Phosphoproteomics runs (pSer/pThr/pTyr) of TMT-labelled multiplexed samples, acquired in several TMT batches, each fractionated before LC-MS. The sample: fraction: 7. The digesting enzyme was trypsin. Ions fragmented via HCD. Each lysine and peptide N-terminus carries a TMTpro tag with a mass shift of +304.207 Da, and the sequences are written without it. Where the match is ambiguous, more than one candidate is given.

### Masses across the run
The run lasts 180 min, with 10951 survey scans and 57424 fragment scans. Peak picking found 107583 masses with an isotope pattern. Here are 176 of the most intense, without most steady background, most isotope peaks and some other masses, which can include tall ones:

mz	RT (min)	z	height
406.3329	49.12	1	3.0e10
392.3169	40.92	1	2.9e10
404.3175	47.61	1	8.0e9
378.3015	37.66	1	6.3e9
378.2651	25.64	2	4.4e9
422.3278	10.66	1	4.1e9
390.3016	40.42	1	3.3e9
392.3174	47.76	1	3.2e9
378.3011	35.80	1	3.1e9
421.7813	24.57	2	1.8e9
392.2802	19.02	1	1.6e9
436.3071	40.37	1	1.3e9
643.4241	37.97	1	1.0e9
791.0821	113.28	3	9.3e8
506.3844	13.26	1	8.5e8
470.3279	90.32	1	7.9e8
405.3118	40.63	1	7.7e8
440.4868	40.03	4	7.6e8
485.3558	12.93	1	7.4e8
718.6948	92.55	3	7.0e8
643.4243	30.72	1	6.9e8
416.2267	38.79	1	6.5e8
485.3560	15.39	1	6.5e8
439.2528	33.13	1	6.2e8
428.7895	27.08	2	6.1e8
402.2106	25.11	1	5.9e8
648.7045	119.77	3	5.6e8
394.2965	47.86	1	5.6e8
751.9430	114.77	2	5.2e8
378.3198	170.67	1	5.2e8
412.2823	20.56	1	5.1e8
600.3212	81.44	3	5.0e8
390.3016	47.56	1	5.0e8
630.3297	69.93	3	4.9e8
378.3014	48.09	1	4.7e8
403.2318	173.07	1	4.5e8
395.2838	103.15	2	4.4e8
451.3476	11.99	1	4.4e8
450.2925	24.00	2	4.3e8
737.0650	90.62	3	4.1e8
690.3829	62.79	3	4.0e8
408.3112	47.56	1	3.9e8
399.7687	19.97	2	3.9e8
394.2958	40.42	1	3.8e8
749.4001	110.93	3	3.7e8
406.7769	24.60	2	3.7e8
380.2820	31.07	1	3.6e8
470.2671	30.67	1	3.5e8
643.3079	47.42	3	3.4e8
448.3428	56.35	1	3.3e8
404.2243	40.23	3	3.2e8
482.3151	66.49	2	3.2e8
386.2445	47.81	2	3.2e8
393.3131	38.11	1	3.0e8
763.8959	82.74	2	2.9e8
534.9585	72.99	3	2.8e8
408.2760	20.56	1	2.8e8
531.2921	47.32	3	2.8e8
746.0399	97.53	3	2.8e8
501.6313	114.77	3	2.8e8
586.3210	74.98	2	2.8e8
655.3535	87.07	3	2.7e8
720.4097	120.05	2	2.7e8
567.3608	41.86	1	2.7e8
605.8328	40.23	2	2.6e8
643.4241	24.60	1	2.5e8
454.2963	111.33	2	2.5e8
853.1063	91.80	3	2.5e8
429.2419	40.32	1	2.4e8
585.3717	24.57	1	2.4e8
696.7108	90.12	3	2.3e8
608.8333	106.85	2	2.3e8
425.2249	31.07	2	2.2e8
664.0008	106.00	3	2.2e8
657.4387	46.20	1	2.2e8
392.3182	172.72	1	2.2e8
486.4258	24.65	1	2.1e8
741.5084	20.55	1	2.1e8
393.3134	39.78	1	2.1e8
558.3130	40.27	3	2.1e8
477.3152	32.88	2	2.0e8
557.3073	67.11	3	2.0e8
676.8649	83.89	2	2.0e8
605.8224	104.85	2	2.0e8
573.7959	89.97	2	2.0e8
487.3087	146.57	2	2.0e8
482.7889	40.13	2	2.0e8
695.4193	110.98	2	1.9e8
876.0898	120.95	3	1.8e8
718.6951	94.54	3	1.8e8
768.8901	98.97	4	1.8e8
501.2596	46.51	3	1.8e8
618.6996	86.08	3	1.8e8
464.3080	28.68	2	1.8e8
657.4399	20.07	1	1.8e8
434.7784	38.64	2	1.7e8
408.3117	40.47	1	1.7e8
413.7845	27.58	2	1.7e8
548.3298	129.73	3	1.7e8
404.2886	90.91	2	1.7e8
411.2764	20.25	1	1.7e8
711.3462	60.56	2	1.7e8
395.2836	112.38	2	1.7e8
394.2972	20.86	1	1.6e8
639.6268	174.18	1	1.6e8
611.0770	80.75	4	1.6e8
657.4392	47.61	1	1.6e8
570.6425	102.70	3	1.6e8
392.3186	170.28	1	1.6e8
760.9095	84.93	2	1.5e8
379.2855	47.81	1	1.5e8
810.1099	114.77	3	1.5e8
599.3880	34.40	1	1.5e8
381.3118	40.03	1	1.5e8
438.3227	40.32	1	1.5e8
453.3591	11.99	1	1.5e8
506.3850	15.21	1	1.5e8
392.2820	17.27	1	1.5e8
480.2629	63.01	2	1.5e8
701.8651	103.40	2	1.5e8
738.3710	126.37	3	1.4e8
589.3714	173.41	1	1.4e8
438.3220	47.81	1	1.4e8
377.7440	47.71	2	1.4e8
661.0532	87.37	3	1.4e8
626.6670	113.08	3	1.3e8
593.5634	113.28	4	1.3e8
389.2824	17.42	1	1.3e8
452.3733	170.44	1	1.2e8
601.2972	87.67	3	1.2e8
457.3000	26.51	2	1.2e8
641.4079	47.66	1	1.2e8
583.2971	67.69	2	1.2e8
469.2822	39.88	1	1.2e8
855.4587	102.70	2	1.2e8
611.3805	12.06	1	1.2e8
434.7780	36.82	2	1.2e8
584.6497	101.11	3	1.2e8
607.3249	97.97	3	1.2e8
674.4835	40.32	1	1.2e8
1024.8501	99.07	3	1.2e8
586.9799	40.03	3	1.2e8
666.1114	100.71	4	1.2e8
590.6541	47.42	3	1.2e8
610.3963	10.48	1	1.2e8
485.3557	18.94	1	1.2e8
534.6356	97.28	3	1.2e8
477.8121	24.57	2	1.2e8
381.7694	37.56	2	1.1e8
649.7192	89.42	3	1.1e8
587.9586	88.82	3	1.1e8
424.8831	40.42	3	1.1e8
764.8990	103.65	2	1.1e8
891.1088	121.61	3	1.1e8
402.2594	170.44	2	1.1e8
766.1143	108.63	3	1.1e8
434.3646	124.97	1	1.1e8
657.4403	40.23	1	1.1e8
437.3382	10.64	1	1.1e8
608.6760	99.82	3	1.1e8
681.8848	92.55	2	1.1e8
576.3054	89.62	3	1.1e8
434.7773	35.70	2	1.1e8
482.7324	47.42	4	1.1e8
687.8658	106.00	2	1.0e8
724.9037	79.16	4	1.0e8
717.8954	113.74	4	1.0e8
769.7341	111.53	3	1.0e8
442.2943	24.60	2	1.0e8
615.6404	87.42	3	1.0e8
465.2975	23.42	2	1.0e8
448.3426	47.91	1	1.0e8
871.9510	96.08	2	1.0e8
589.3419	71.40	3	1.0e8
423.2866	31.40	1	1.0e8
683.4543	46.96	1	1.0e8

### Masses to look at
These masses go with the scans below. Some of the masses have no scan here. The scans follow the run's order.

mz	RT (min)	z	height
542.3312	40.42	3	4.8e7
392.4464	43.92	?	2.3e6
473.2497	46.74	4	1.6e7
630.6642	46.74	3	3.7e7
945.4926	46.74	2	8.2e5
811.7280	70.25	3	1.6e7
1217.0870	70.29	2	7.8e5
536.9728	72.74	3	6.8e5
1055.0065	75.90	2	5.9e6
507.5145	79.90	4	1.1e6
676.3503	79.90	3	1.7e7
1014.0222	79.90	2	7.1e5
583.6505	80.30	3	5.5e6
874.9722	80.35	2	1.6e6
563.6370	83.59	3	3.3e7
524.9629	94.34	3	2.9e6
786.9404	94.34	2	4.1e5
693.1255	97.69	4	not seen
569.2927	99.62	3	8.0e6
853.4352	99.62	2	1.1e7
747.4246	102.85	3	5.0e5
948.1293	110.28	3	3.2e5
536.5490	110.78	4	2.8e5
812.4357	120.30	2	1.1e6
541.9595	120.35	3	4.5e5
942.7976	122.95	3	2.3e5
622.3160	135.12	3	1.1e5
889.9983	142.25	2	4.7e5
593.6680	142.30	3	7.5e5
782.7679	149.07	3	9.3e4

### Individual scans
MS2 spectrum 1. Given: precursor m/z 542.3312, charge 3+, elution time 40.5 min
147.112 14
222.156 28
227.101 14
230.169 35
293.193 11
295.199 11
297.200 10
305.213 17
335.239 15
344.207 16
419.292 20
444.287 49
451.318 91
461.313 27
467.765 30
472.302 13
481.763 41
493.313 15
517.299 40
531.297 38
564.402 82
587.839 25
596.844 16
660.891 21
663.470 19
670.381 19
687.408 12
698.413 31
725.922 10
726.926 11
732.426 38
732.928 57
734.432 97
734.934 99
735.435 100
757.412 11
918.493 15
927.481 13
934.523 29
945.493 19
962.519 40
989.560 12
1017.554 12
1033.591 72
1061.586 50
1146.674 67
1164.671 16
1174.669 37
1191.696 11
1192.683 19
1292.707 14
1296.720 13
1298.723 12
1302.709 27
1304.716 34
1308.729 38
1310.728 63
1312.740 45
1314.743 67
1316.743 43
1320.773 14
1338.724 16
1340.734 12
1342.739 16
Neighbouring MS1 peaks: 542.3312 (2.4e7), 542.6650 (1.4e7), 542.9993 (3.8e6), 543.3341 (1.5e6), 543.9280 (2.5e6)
Putative IDs:
#1 RPESSTVLK (confident)
Peaks accounted for: 305.21 [cleaved tag] | 344.21 [b3^2+] | 451.32 [y1] | 461.31 [b1] | 481.76 [b6^2+] | 531.30 [b7^2+] | 564.40 [y2] | 587.84 [b8^2+] | 663.47 [y3] | 670.38 [b3-NH3] | 687.41 [b3] | 757.41 [b4-NH3] | 934.52 [a6] | 945.49 [b6-NH3] | 962.52 [b6] | 1033.59 [a7] | 1061.59 [b7] | 1146.67 [y8-H2O] | 1164.67 [y8] | 1174.67 [b8]

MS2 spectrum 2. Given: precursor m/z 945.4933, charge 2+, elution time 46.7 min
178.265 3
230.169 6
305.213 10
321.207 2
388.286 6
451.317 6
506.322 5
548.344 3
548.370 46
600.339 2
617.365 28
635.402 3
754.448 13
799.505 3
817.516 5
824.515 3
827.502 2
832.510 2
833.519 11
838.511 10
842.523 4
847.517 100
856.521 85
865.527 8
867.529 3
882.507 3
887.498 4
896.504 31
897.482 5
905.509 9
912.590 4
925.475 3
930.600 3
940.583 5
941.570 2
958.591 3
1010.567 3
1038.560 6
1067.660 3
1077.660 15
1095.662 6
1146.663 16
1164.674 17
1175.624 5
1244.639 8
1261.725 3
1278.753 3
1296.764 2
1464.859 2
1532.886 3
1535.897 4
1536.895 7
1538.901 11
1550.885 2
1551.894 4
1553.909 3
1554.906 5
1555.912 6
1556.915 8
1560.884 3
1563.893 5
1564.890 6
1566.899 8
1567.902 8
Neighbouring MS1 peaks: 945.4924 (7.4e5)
Putative IDs:
#1 SRS(ph)PIIHS(ph)PK (fairly confident)
Peaks accounted for: 305.21 [cleaved tag] | 451.32 [y1] | 548.34 [b2] | 548.37 [y2] | 617.37 [b3-H3PO4] | 754.45 [y4-H3PO4] | 827.50 [b5-H3PO4] | 867.53 [y5-H3PO4] | 896.50 [parent-H3PO4^2+] | 897.48 [a5] | 925.48 [b5] | 940.58 [b6-H3PO4] | 1010.57 [a6] | 1038.56 [b6] | 1175.62 [b7] | 1244.64 [b8-H3PO4]

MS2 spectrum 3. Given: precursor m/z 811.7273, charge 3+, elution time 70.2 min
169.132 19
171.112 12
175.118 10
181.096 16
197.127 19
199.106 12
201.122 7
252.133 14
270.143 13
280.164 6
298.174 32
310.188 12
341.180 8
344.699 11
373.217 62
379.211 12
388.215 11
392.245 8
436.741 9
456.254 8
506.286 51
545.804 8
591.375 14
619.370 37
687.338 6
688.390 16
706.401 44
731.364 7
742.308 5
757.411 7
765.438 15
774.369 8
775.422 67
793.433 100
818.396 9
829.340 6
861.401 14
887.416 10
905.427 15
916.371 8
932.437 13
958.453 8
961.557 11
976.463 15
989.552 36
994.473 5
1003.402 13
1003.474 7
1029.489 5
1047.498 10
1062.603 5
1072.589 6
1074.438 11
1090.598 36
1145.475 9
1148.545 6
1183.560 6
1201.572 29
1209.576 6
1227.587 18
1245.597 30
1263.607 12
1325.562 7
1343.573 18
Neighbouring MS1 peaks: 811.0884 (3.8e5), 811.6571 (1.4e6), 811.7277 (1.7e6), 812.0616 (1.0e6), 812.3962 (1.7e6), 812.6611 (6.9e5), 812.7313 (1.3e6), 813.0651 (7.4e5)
Putative IDs:
#1 SNISSPVTPTAASSSSTT(ph)PTR (fairly confident)
Peaks accounted for: 169.13 [PV-CO internal] | 171.11 [TP-CO internal] | 175.12 [y1] | 181.10 [TP-H2O internal] | 197.13 [PV internal] | 199.11 [TP internal] | 201.12 [IS internal] | 252.13 [PTA-H2O internal] | 270.14 [PTA internal] | 280.16 [PVT-H2O internal] | 298.17 [PVT internal] | 341.18 [PTAA internal] | 373.22 [y3] | 392.25 [b1] | 456.25 [y4-H3PO4] | 506.29 [b2] | 591.38 [a3] | 619.37 [b3] | 688.39 [b4-H2O] | 706.40 [b4] | 731.36 [y7-H3PO4] | 742.31 [y6] | 765.44 [a5] | 775.42 [b5-H2O] | 793.43 [b5] | 818.40 [y8-H3PO4] | 829.34 [y7] | 905.43 [y9-H3PO4] | 916.37 [y8] | 961.56 [a7] | 976.46 [y10-H3PO4] | 989.55 [b7] | 1003.40 [y9] | 1047.50 [y11-H3PO4] | 1062.60 [a8] | 1072.59 [b8-H2O] | 1074.44 [y10] | 1090.60 [b8] | 1145.48 [y11] | 1148.55 [y12-H3PO4] | 1245.60 [y13-H3PO4] | 1325.56 [y13-H2O] | 1343.57 [y13]

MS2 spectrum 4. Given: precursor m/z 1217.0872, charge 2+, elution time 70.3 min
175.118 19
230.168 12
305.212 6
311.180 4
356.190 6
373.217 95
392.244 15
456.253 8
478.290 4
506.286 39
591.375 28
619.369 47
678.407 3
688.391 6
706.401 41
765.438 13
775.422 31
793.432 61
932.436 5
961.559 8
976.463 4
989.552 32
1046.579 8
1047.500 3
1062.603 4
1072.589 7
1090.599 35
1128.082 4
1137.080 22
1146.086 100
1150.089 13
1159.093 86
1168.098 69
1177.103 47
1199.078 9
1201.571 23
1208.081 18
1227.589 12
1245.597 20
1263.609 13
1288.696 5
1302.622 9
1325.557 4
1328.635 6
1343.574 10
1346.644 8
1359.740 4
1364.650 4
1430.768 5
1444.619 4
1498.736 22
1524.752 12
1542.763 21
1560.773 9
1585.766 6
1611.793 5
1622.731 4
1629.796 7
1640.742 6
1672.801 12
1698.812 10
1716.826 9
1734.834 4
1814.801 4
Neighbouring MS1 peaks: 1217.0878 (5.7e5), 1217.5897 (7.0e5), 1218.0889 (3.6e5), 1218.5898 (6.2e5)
Same neutral mass as scan 3, in a different charge state and at about the same time. Recurring here: scan 3's b3, b4, b5, b7, b8, y1, y3 and y13.
Putative IDs:
#1 SNISSPVTPTAASSSSTT(ph)PTR (fairly confident)
Peaks accounted for: 175.12 [y1] | 305.21 [cleaved tag] | 356.19 [y3-NH3] | 373.22 [y3] | 392.24 [b1] | 456.25 [y4-H3PO4] | 478.29 [a2] | 506.29 [b2] | 591.38 [a3] | 619.37 [b3] | 678.41 [a4] | 688.39 [b4-H2O] | 706.40 [b4] | 765.44 [a5] | 775.42 [b5-H2O] | 793.43 [b5] | 961.56 [a7] | 976.46 [y10-H3PO4] | 989.55 [b7] | 1047.50 [y11-H3PO4] | 1062.60 [a8] | 1072.59 [b8-H2O] | 1090.60 [b8] | 1168.10 [parent-H3PO4^2+] | 1208.08 [parent-H2O^2+] | 1245.60 [y13-H3PO4] | 1288.70 [b10] | 1325.56 [y13-H2O] | 1343.57 [y13] | 1346.64 [y14-H3PO4] | 1359.74 [b11] | 1430.77 [b12] | 1444.62 [y14] | 1542.76 [y16-H3PO4] | 1622.73 [y16-H2O] | 1629.80 [y17-H3PO4] | 1640.74 [y16] | 1716.83 [y18-H3PO4] | 1814.80 [y18]

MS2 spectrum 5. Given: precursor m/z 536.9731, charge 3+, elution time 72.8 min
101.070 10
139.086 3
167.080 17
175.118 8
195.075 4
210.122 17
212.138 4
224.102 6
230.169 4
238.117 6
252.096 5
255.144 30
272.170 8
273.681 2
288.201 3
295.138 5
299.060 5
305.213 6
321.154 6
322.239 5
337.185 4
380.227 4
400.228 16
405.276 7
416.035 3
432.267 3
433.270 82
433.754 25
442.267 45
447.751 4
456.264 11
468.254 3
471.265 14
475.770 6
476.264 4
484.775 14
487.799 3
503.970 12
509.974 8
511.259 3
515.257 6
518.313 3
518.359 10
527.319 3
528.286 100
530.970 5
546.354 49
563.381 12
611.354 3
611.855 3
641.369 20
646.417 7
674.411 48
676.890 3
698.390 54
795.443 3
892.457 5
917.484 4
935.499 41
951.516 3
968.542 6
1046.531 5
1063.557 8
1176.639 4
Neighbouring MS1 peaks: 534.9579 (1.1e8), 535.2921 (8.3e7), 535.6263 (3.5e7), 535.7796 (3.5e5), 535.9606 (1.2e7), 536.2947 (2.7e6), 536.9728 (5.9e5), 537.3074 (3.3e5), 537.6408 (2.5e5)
Putative IDs:
#1 QLQKT(ph)FR (leaning)
Peaks accounted for: 101.07 [immonium Q] | 175.12 [y1] | 305.21 [cleaved tag] | 405.28 [a1] | 433.27 [b1] | 468.25 [y4^2+] | 518.36 [a2] | 530.97 [parent-H2O^3+] | 546.35 [b2] | 646.42 [a3] | 674.41 [b3] | 917.48 [y4-H2O] | 935.50 [y4] | 1046.53 [y5-NH3] | 1063.56 [y5] | 1176.64 [y6]

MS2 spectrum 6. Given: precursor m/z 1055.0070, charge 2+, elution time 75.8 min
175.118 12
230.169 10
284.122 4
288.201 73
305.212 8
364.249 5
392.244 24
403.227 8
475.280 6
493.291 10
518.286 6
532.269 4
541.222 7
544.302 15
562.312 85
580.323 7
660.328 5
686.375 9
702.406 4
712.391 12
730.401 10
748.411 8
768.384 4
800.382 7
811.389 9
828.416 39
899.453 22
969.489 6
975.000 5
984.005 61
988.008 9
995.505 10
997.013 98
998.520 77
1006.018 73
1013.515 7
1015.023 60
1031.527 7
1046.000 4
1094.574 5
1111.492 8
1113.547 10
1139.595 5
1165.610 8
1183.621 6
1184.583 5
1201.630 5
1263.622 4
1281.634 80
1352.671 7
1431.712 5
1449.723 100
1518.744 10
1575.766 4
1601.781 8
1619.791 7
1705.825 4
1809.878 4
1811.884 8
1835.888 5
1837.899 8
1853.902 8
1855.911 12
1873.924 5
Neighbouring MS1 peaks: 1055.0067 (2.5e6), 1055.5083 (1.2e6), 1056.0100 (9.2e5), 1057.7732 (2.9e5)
Putative IDs: no reliable match

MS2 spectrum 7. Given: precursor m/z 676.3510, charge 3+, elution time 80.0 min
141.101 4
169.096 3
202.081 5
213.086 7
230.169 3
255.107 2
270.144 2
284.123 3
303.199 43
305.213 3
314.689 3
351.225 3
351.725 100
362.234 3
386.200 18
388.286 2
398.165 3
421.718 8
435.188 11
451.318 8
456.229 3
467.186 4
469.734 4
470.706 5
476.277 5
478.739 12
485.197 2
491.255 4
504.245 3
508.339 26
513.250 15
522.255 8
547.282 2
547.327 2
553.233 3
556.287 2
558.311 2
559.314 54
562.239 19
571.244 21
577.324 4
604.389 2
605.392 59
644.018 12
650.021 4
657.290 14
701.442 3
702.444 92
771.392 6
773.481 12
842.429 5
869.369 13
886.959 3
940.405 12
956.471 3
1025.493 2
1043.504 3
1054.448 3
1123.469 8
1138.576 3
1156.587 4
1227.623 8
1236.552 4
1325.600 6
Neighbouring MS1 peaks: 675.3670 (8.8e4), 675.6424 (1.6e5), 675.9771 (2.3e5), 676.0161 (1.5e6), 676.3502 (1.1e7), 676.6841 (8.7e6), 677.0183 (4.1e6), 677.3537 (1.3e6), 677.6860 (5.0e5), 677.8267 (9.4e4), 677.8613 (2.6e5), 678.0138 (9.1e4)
Putative IDs:
#1 GGGT(ph)PDANSLAPPGK (confident)
Peaks accounted for: 141.10 [AP-CO internal] | 169.10 [AP internal] | 202.08 [NS internal] | 213.09 [PD internal] | 284.12 [PDA internal] | 303.20 [y3^2+] | 305.21 [cleaved tag] | 351.73 [y4^2+] | 362.23 [b1] | 386.20 [ANSL internal] | 398.17 [PDAN internal] | 451.32 [y1] | 476.28 [b3] | 485.20 [PDANS internal] | 508.34 [y2] | 559.31 [b4-H3PO4] | 605.39 [y3] | 657.29 [b4] | 702.44 [y4] | 771.39 [b6-H3PO4] | 773.48 [y5] | 842.43 [b7-H3PO4] | 869.37 [b6] | 940.41 [b7] | 956.47 [b8-H3PO4] | 1043.50 [b9-H3PO4] | 1054.45 [b8] | 1123.47 [b9-H2O] | 1156.59 [b10-H3PO4] | 1227.62 [b11-H3PO4] | 1236.55 [b10-H2O] | 1325.60 [b11]

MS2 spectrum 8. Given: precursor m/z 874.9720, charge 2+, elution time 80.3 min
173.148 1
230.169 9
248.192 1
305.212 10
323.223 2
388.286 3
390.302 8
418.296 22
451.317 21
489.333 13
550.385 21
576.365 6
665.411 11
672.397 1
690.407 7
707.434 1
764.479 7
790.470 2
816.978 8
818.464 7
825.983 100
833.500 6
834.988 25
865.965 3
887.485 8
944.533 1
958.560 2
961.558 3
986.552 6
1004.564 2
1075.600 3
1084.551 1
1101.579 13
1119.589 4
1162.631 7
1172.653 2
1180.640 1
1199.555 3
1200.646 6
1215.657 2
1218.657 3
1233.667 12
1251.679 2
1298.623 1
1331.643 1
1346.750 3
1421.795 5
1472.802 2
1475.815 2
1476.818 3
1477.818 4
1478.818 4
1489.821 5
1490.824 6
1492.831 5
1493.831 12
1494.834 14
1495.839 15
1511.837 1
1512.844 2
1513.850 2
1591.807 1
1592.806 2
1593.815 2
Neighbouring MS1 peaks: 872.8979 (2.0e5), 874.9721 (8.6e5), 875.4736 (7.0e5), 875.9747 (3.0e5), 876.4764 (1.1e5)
Putative IDs:
#1 IASNQS(ph)VDVK (confident)
Peaks accounted for: 305.21 [cleaved tag] | 390.30 [a1] | 418.30 [b1] | 451.32 [y1] | 489.33 [b2] | 550.39 [y2] | 576.37 [b3] | 665.41 [y3] | 672.40 [b4-H2O] | 690.41 [b4] | 764.48 [y4] | 790.47 [a5] | 818.46 [b5] | 825.98 [parent-H3PO4^2+] | 833.50 [y5-H3PO4] | 865.97 [parent-H2O^2+] | 887.49 [b6-H3PO4] | 961.56 [y6-H3PO4] | 986.55 [b7-H3PO4] | 1075.60 [y7-H3PO4] | 1101.58 [b8-H3PO4] | 1162.63 [y8-H3PO4] | 1199.56 [b8] | 1200.65 [b9-H3PO4] | 1233.67 [y9-H3PO4] | 1298.62 [b9] | 1331.64 [y9]

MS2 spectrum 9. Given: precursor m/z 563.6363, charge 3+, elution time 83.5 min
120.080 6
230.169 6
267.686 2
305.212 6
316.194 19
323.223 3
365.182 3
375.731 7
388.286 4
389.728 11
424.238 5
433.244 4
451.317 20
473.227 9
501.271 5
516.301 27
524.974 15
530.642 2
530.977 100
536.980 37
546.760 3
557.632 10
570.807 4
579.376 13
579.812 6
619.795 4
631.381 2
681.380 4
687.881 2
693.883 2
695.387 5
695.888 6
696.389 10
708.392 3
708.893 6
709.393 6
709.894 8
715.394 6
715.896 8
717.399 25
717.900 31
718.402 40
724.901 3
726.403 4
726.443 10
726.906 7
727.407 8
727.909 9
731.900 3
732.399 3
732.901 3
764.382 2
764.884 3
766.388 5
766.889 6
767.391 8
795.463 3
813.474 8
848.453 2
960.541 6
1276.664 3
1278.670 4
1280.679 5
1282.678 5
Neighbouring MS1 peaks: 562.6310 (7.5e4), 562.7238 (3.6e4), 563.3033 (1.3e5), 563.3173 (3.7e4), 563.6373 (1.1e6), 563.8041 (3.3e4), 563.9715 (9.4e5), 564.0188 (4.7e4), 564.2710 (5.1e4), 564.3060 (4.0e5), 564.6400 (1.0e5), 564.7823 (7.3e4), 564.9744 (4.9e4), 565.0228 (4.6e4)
Putative IDs:
#1 RTS(ph)FSFQK (leaning)
#2 RT(ph)SFSFQK (doubtful)
Peaks accounted for (best match): 120.08 [immonium F] | 305.21 [cleaved tag] | 316.19 [b3-H3PO4^2+] | 365.18 [b3^2+] | 389.73 [b4-H3PO4^2+] | 433.24 [b5-H3PO4^2+] | 451.32 [y1] | 473.23 [b5-H2O^2+] | 530.98 [parent-H3PO4^3+] | 546.76 [b6-H2O^2+] | 557.63 [parent-H2O^3+] | 570.81 [b7-H3PO4^2+] | 579.38 [y2] | 619.80 [b7^2+] | 631.38 [b3-H3PO4] | 726.44 [y3] | 795.46 [y4-H2O] | 813.47 [y4] | 960.54 [y5]

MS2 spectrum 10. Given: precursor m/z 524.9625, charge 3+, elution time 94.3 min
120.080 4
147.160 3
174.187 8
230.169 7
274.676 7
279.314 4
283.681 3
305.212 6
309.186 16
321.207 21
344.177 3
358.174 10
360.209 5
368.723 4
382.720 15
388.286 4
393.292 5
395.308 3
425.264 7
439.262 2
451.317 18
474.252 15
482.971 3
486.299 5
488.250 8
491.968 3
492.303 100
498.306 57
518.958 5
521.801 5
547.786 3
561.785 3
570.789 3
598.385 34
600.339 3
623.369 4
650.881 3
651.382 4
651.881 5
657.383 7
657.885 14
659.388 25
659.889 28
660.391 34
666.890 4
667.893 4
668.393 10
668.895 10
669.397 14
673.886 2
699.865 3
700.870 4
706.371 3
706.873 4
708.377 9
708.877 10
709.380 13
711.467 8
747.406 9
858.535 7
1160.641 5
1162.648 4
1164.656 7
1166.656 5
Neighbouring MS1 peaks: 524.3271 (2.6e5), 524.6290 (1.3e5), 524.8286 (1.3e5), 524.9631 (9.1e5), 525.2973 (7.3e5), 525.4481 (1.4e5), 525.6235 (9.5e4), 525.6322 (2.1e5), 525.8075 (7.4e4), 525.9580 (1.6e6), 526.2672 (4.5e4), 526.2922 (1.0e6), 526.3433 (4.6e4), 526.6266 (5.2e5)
Putative IDs:
#1 SRS(ph)FIFK (fairly confident)
#2 S(ph)RSFIFK (doubtful)
Peaks accounted for (best match): 120.08 [immonium F] | 274.68 [b2^2+] | 305.21 [cleaved tag] | 309.19 [b3-H3PO4^2+] | 358.17 [b3^2+] | 382.72 [b4-H3PO4^2+] | 439.26 [b5-H3PO4^2+] | 451.32 [y1] | 488.25 [b5^2+] | 492.30 [parent-H3PO4^3+] | 518.96 [parent-H2O^3+] | 561.79 [b6^2+] | 598.39 [y2] | 711.47 [y3] | 858.54 [y4]

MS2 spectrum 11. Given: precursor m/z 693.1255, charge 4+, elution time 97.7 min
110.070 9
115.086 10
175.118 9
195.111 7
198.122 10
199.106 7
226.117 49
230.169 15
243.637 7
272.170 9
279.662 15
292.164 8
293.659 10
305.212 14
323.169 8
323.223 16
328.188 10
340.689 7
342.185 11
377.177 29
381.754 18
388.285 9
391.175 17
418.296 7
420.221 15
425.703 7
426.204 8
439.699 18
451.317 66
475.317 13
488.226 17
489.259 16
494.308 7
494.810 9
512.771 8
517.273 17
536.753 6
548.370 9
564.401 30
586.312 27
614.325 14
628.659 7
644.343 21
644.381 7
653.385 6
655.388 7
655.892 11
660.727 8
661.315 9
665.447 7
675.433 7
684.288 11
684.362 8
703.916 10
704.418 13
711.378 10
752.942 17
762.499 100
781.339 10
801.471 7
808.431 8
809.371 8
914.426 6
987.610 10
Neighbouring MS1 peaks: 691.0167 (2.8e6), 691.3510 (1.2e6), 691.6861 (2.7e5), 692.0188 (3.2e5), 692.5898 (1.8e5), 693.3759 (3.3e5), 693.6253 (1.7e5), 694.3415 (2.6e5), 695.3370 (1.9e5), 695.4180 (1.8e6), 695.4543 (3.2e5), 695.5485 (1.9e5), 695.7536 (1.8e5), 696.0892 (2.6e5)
Putative IDs:
#1 DS(ph)PPPPPPPPPPPQPQPTLK (confident)
Peaks accounted for: 292.16 [PPP internal] | 305.21 [cleaved tag] | 323.17 [PPQ internal] | 381.75 [y4^2+] | 420.22 [PPPQ internal] | 451.32 [y1] | 489.26 [b2-H3PO4] | 494.31 [y6^2+] | 517.27 [PPPPQ internal] | 564.40 [y2] | 586.31 [b3-H3PO4] | 614.33 [PPPPPQ internal] | 655.39 [y9^2+] | 665.45 [y3] | 684.29 [b3] | 703.92 [y10^2+] | 704.42 [y10^2+ 13C] | 762.50 [y4] | 781.34 [b4] | 987.61 [y6]

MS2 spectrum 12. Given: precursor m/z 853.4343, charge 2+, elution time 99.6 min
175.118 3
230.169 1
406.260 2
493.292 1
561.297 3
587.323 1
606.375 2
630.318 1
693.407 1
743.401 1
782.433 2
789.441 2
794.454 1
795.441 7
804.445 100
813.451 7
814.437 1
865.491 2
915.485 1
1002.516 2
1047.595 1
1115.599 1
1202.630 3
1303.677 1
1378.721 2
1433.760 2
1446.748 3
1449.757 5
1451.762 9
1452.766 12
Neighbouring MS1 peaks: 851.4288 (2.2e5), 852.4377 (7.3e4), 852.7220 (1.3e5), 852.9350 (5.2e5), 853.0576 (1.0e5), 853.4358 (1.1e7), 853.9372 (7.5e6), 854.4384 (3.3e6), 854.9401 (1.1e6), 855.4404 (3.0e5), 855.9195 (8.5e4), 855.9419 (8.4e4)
Putative IDs:
#1 TSLSTALS(ph)SGLER (confident)
Peaks accounted for: 175.12 [y1] | 406.26 [b1] | 493.29 [b2] | 561.30 [y5] | 606.38 [b3] | 630.32 [y6-H3PO4] | 693.41 [b4] | 743.40 [y7-H3PO4] | 794.45 [b5] | 804.45 [parent-H3PO4^2+] | 814.44 [y8-H3PO4] | 865.49 [b6] | 915.49 [y9-H3PO4] | 1002.52 [y10-H3PO4] | 1047.60 [b8-H3PO4] | 1115.60 [y11-H3PO4] | 1202.63 [y12-H3PO4]

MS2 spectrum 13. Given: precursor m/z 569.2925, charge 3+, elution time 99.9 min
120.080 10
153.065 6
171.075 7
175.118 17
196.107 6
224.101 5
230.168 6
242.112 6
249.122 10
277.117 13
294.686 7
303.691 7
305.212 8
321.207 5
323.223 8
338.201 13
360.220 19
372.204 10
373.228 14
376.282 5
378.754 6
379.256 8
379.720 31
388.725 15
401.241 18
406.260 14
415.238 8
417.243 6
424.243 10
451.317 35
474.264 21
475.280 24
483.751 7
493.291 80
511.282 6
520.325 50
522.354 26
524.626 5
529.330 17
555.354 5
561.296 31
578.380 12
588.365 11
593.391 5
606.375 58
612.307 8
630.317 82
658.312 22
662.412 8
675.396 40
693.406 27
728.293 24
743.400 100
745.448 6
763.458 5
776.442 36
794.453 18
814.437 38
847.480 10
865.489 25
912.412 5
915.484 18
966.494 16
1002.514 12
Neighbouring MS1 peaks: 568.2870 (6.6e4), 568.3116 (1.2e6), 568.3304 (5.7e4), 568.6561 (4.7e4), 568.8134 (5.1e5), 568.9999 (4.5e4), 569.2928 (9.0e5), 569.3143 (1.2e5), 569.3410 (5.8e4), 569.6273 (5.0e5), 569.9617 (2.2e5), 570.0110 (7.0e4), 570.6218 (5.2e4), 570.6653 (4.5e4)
Same neutral mass as scan 12, at another charge and at about the same time. The peaks in common include scan 12's b1, b2, b3, b4, b5, b6, y1 and y5.
Putative IDs:
#1 TSLSTALS(ph)SGLER (fairly confident)
Peaks accounted for: 175.12 [y1] | 305.21 [cleaved tag] | 372.20 [y7-H3PO4^2+] | 406.26 [b1] | 417.24 [y3] | 474.26 [y4] | 475.28 [b2-H2O] | 493.29 [b2] | 561.30 [y5] | 578.38 [a3] | 588.37 [b3-H2O] | 606.38 [b3] | 630.32 [y6-H3PO4] | 675.40 [b4-H2O] | 693.41 [b4] | 728.29 [y6] | 743.40 [y7-H3PO4] | 776.44 [b5-H2O] | 794.45 [b5] | 814.44 [y8-H3PO4] | 847.48 [b6-H2O] | 865.49 [b6] | 912.41 [y8] | 915.48 [y9-H3PO4] | 1002.51 [y10-H3PO4]

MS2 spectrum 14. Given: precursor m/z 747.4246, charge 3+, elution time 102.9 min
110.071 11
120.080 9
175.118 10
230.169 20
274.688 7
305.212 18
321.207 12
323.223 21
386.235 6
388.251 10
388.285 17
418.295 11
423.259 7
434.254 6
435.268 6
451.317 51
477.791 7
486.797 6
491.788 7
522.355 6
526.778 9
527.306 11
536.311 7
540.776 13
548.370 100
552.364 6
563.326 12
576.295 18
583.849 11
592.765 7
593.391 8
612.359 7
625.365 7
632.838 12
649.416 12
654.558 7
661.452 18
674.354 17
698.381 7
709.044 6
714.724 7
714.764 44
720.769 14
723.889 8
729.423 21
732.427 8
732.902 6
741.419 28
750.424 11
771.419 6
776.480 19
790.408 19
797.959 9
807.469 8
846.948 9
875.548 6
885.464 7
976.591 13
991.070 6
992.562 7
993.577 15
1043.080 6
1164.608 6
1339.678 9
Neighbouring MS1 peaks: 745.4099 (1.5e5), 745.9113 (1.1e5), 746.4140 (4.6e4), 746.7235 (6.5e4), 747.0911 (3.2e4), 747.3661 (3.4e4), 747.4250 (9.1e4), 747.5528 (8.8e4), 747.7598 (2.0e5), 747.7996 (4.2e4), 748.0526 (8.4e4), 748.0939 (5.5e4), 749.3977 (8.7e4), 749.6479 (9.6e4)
Putative IDs:
#1 T(ph)RTSLHALTVDLPK (leaning)
#2 TRTS(ph)LHALTVDLPK (doubtful)
#3 TRT(ph)SLHALTVDLPK (doubtful)
Peaks accounted for (best match): 110.07 [immonium H] | 274.69 [y2^2+] | 305.21 [cleaved tag] | 423.26 [b5-H3PO4^2+] | 435.27 [LHAL internal] | 451.32 [y1] | 491.79 [b6-H3PO4^2+] | 527.31 [b7-H3PO4^2+] | 540.78 [b6^2+] | 548.37 [y2] | 576.30 [b7^2+] | 583.85 [b8-H3PO4^2+] | 632.84 [b8^2+] | 661.45 [y3] | 674.35 [b9-H2O^2+] | 714.76 [parent-H3PO4^3+] | 723.89 [b10-H2O^2+] | 732.43 [b4-H3PO4] | 741.42 [parent-H2O^3+] | 776.48 [y4] | 790.41 [b11^2+] | 797.96 [b12-H3PO4^2+] | 846.95 [b12^2+] | 875.55 [y5] | 976.59 [y6]

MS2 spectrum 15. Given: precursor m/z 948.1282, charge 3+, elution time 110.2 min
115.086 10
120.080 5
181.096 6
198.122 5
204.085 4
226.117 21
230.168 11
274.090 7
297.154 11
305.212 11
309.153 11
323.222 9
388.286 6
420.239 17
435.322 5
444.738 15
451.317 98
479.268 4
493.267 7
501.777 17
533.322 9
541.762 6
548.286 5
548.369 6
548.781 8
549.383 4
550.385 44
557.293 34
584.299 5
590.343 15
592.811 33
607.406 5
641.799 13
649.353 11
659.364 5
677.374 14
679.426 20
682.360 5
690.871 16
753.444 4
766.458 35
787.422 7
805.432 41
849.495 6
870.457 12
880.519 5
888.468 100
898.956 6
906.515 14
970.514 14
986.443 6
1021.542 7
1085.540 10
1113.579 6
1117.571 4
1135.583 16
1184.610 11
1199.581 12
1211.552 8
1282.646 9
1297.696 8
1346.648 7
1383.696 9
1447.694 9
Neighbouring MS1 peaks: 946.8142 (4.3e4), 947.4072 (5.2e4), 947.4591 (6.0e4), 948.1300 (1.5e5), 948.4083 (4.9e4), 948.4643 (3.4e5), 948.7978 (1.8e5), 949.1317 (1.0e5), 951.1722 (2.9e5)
Putative IDs:
#1 DLGSQT(ph)PQALTFNDGM(ox)SEVK (confident)
Peaks accounted for: 120.08 [immonium F] | 198.12 [PQ-CO internal] | 226.12 [PQ internal] | 297.15 [PQA internal] | 305.21 [cleaved tag] | 420.24 [b1] | 451.32 [y1] | 533.32 [b2] | 550.39 [y2] | 590.34 [b3] | 659.36 [b4-H2O] | 677.37 [b4] | 679.43 [y3] | 766.46 [y4] | 787.42 [b5-H2O] | 805.43 [b5] | 849.50 [y5-CH4SO] | 888.47 [b6-H3PO4] | 906.52 [y6-CH4SO] | 970.51 [y6] | 986.44 [b6] | 1021.54 [y7-CH4SO] | 1085.54 [y7] | 1113.58 [b8-H3PO4] | 1135.58 [y8-CH4SO] | 1184.61 [b9-H3PO4] | 1199.58 [y8] | 1211.55 [b8] | 1282.65 [y9-CH4SO] | 1297.70 [b10-H3PO4] | 1346.65 [y9] | 1383.70 [y10-CH4SO] | 1447.69 [y10]

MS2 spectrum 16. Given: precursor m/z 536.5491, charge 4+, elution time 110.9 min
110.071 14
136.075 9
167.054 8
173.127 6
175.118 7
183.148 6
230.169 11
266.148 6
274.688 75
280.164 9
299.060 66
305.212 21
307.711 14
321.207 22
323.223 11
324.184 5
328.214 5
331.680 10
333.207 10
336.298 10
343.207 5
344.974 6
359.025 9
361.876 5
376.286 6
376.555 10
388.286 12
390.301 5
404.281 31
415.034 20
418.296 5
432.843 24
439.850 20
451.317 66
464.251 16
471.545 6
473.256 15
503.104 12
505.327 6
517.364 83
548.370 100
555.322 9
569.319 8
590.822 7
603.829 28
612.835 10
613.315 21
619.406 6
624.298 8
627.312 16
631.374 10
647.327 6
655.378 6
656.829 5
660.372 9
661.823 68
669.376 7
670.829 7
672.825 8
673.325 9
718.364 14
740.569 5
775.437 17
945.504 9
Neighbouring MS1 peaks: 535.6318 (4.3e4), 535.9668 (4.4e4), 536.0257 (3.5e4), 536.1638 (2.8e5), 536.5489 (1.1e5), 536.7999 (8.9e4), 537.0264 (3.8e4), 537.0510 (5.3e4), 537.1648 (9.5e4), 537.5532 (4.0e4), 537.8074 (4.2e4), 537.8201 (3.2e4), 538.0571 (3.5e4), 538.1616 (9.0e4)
Putative IDs:
#1 HYGITS(ph)PISLAAPK (fairly confident)
#2 HYGIT(ph)SPISLAAPK (doubtful)
Peaks accounted for (best match): 110.07 [immonium H] | 136.08 [immonium Y] | 274.69 [y2^2+] | 305.21 [cleaved tag] | 331.68 [b3^2+] | 451.32 [y1] | 473.26 [b6-H3PO4^2+] | 548.37 [y2] | 619.41 [y3] | 627.31 [b8^2+] | 661.82 [b9-H2O^2+] | 670.83 [b9^2+] | 718.36 [b10-H2O^2+] | 775.44 [b4] | 945.50 [b6-H3PO4]

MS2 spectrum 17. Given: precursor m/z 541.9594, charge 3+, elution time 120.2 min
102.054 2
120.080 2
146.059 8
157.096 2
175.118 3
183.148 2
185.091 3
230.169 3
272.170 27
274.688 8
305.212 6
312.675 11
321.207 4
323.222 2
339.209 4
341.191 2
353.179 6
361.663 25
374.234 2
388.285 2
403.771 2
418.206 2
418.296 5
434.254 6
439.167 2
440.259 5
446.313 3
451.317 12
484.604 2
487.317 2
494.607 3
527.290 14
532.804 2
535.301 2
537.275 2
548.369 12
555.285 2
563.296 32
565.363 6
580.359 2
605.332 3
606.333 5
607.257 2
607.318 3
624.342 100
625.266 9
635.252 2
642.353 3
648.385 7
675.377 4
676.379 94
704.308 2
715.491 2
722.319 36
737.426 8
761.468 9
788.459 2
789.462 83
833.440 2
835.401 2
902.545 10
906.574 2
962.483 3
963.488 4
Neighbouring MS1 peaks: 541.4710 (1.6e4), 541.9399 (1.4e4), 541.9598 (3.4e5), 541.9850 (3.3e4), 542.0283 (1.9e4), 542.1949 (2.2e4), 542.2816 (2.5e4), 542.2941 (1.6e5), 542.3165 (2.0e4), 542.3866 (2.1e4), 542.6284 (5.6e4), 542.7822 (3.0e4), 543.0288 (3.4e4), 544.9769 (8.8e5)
Putative IDs:
#1 EELLLPSVS(ph)PR (confident)
Peaks accounted for: 102.05 [immonium E] | 157.10 [PS-CO internal] | 175.12 [y1] | 185.09 [PS internal] | 272.17 [y2] | 305.21 [cleaved tag] | 312.68 [y6-H3PO4^2+] | 341.19 [y3-H3PO4] | 361.66 [y6^2+] | 418.21 [y7^2+] | 434.25 [b1] | 439.17 [y3] | 440.26 [y4-H3PO4] | 527.29 [y5-H3PO4] | 535.30 [a2] | 563.30 [b2] | 607.26 [y5-H2O] | 624.34 [y6-H3PO4] | 625.27 [y5] | 648.39 [a3] | 676.38 [b3] | 704.31 [y6-H2O] | 722.32 [y6] | 737.43 [y7-H3PO4] | 761.47 [a4] | 789.46 [b4] | 835.40 [y7] | 902.55 [b5]

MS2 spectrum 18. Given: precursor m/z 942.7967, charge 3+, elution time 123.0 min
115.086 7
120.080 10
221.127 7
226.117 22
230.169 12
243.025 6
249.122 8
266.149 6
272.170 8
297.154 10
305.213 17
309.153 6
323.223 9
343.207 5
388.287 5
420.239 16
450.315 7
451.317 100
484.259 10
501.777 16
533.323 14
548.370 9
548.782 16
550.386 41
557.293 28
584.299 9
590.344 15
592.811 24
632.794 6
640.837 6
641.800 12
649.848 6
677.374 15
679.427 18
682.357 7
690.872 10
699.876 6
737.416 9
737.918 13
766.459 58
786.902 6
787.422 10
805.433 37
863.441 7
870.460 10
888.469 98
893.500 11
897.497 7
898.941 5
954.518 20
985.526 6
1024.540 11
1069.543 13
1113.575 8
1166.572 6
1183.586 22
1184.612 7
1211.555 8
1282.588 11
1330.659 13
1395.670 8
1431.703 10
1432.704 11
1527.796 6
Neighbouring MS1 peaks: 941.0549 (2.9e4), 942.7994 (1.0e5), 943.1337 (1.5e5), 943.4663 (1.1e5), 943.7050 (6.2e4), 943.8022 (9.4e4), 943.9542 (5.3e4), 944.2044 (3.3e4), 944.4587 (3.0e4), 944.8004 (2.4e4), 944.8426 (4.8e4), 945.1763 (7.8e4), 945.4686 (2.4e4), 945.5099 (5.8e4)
Against scan 15, the neutral mass is about 15.99 Da lighter. The peaks in common include scan 15's b3, b4, b5, b8, y1, y2, y3 and y4. Moved by the same mass: scan 15's y6 to 954.52, y7 to 1069.54, y8 to 1183.59, y9 to 1330.66, y10 to 1431.70.
Putative IDs:
#1 DLGSQT(ph)PQALTFNDGMSEVK (confident)
Peaks accounted for: 120.08 [immonium F] | 221.13 [TF-CO internal] | 226.12 [PQ internal] | 249.12 [TF internal] | 297.15 [PQA internal] | 305.21 [cleaved tag] | 420.24 [b1] | 451.32 [y1] | 533.32 [b2] | 550.39 [y2] | 590.34 [b3] | 677.37 [b4] | 679.43 [y3] | 766.46 [y4] | 787.42 [b5-H2O] | 805.43 [b5] | 863.44 [y13-H2O^2+] | 888.47 [b6-H3PO4] | 897.50 [y5] | 954.52 [y6] | 985.53 [b7-H3PO4] | 1069.54 [y7] | 1113.58 [b8-H3PO4] | 1183.59 [y8] | 1184.61 [b9-H3PO4] | 1211.56 [b8] | 1282.59 [b9] | 1330.66 [y9] | 1395.67 [b10] | 1431.70 [y10] | 1432.70 [y10 13C]

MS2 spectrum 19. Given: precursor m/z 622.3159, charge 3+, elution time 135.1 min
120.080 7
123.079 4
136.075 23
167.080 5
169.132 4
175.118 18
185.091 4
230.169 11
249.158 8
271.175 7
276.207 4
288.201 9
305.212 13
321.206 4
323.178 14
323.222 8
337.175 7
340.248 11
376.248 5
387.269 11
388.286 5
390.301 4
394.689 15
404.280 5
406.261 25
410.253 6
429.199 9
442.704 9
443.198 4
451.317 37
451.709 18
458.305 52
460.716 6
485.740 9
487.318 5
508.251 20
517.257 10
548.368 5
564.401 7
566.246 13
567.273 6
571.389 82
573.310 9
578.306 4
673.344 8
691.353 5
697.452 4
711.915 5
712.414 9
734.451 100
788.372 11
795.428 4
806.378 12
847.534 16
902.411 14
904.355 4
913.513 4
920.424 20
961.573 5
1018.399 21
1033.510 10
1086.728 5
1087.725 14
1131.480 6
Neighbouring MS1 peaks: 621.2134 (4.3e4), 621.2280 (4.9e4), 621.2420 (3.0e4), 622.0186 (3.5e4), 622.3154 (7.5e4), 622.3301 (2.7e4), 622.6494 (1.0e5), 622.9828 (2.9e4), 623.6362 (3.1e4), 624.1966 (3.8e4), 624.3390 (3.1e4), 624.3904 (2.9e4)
Putative IDs:
#1 TS(ph)SEDNLYLAVLR (tentative)
#2 TSS(ph)EDNLYLAVLR (tentative)
Peaks accounted for (best match): 136.08 [immonium Y] | 175.12 [y1] | 271.18 [y2-NH3] | 288.20 [y2] | 305.21 [cleaved tag] | 387.27 [y3] | 406.26 [b1] | 458.31 [y4] | 571.39 [y5] | 691.35 [b4-H3PO4] | 734.45 [y6] | 806.38 [b5-H3PO4] | 847.53 [y7] | 904.36 [b5] | 920.42 [b6-H3PO4] | 961.57 [y8] | 1018.40 [b6] | 1033.51 [b7-H3PO4] | 1131.48 [b7]

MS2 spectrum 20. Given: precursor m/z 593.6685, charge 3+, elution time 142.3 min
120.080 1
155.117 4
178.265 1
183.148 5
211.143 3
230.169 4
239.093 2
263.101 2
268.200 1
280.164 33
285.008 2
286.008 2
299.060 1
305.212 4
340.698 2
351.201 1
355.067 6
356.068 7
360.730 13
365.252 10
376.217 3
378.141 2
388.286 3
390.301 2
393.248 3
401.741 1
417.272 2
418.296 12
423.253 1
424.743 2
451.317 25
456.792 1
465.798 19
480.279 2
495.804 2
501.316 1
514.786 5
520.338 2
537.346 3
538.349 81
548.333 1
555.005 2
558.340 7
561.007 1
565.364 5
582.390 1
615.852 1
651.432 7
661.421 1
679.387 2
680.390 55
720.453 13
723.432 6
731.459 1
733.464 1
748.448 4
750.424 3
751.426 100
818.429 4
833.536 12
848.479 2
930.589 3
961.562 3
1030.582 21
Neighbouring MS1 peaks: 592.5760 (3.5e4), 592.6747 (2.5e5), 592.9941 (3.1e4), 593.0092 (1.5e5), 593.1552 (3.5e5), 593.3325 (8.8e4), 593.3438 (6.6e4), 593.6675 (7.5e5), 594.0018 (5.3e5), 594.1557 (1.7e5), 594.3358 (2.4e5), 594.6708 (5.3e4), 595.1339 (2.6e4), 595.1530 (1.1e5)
Putative IDs:
#1 LFDAPLS(ph)ISK (confident)
Peaks accounted for: 120.08 [immonium F] | 183.15 [PL-CO internal] | 211.14 [PL internal] | 263.10 [FD internal] | 305.21 [cleaved tag] | 360.73 [y4-H3PO4^2+] | 378.14 [PLS(ph) internal] | 390.30 [a1] | 417.27 [y5-H3PO4^2+] | 418.30 [b1] | 451.32 [y1] | 465.80 [y6-H3PO4^2+] | 501.32 [y7-H3PO4^2+] | 514.79 [y6^2+] | 520.34 [y2-H2O] | 538.35 [y2] | 561.01 [parent-H3PO4^3+] | 565.36 [b2] | 651.43 [y3] | 680.39 [b3] | 720.45 [y4-H3PO4] | 723.43 [a4] | 751.43 [b4] | 818.43 [y4] | 833.54 [y5-H3PO4] | 848.48 [b5] | 930.59 [y6-H3PO4] | 961.56 [b6] | 1030.58 [b7-H3PO4]

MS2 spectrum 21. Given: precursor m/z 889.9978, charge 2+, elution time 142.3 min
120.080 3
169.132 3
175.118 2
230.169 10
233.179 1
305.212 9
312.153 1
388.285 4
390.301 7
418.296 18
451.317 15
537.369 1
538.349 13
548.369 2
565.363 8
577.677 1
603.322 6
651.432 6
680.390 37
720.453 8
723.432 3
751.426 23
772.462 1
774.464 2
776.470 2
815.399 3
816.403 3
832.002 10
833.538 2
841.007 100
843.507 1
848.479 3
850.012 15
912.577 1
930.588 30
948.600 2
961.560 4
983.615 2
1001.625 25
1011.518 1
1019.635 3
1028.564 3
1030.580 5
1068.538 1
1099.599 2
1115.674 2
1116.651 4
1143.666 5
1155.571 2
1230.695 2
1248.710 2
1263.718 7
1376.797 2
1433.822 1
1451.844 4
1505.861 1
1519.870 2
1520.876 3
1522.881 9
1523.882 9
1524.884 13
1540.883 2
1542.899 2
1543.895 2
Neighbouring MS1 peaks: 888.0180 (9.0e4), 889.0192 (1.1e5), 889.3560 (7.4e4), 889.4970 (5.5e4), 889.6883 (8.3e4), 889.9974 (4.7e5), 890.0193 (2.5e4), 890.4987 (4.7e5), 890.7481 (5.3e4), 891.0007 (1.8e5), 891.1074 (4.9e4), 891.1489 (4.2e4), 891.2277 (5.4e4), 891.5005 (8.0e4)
Same neutral mass as scan 20, in a different charge state and at about the same time. The peaks in common include scan 20's b2, b3, b4, b5, b6, y1, y2 and y3.
Putative IDs:
#1 LFDAPLS(ph)ISK (confident)
Peaks accounted for: 120.08 [immonium F] | 305.21 [cleaved tag] | 390.30 [a1] | 418.30 [b1] | 451.32 [y1] | 537.37 [a2] | 538.35 [y2] | 565.36 [b2] | 651.43 [y3] | 680.39 [b3] | 720.45 [y4-H3PO4] | 723.43 [a4] | 751.43 [b4] | 833.54 [y5-H3PO4] | 841.01 [parent-H3PO4^2+] | 848.48 [b5] | 930.59 [y6-H3PO4] | 961.56 [b6] | 1001.63 [y7-H3PO4] | 1028.56 [y6] | 1030.58 [b7-H3PO4] | 1099.60 [y7] | 1116.65 [y8-H3PO4] | 1143.67 [b8-H3PO4] | 1230.70 [b9-H3PO4] | 1263.72 [y9-H3PO4]

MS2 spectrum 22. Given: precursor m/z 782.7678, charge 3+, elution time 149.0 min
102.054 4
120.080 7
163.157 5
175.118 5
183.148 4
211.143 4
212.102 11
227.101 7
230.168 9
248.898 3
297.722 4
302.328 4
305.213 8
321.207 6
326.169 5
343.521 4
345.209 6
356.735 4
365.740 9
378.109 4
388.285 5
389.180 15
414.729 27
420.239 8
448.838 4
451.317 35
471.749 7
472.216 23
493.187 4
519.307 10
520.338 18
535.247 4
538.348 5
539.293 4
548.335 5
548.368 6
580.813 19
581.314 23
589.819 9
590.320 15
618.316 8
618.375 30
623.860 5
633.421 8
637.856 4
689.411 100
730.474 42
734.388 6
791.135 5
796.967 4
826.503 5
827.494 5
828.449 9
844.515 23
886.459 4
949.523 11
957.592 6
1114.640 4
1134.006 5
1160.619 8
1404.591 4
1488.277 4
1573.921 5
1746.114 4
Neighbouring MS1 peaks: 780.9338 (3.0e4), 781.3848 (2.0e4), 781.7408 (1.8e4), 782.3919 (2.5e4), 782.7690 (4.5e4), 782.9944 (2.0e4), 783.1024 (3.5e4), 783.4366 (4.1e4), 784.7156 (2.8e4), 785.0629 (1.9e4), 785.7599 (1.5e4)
Putative IDs:
#1 DVVAPYQTLLNPLS(ph)K (confident)
Peaks accounted for: 183.15 [PL-CO internal] | 211.14 [PL internal] | 212.10 [NP internal] | 305.21 [cleaved tag] | 365.74 [y4-H3PO4^2+] | 389.18 [PYQ internal] | 414.73 [y4^2+] | 420.24 [b1] | 451.32 [y1] | 471.75 [y5^2+] | 519.31 [b2] | 520.34 [y2-H3PO4] | 618.32 [y2] | 618.38 [b3] | 633.42 [y3-H3PO4] | 689.41 [b4] | 730.47 [y4-H3PO4] | 828.45 [y4] | 844.52 [y5-H3PO4] | 949.52 [b6] | 957.59 [y6-H3PO4] | 1160.62 [b8-H2O]

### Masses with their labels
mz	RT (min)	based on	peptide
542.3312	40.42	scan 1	RPESSTVLK
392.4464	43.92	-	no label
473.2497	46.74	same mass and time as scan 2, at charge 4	SRS(ph)PIIHS(ph)PK
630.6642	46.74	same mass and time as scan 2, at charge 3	SRS(ph)PIIHS(ph)PK
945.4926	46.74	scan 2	SRS(ph)PIIHS(ph)PK
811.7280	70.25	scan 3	SNISSPVTPTAASSSSTT(ph)PTR
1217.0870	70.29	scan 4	SNISSPVTPTAASSSSTT(ph)PTR
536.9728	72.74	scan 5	QLQKT(ph)FR (uncertain)
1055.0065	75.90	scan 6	no label
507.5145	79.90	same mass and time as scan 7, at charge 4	GGGT(ph)PDANSLAPPGK
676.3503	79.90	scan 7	GGGT(ph)PDANSLAPPGK
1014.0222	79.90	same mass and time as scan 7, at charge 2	GGGT(ph)PDANSLAPPGK
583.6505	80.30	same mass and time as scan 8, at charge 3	IASNQS(ph)VDVK
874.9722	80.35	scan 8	IASNQS(ph)VDVK
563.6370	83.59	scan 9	RTS(ph)FSFQK (site uncertain)
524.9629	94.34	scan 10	SRS(ph)FIFK (site uncertain)
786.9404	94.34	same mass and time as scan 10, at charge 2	SRS(ph)FIFK (site uncertain)
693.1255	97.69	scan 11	DS(ph)PPPPPPPPPPPQPQPTLK
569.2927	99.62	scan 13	TSLSTALS(ph)SGLER
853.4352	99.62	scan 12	TSLSTALS(ph)SGLER
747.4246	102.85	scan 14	T(ph)RTSLHALTVDLPK (site uncertain)
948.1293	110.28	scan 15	DLGSQT(ph)PQALTFNDGM(ox)SEVK
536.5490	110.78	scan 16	HYGITS(ph)PISLAAPK (site uncertain)
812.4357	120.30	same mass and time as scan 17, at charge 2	EELLLPSVS(ph)PR
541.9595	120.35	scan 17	EELLLPSVS(ph)PR
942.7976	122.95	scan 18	DLGSQT(ph)PQALTFNDGMSEVK
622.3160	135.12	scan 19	TS(ph)SEDNLYLAVLR (site uncertain)
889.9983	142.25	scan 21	LFDAPLS(ph)ISK
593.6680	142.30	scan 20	LFDAPLS(ph)ISK
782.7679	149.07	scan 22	DVVAPYQTLLNPLS(ph)K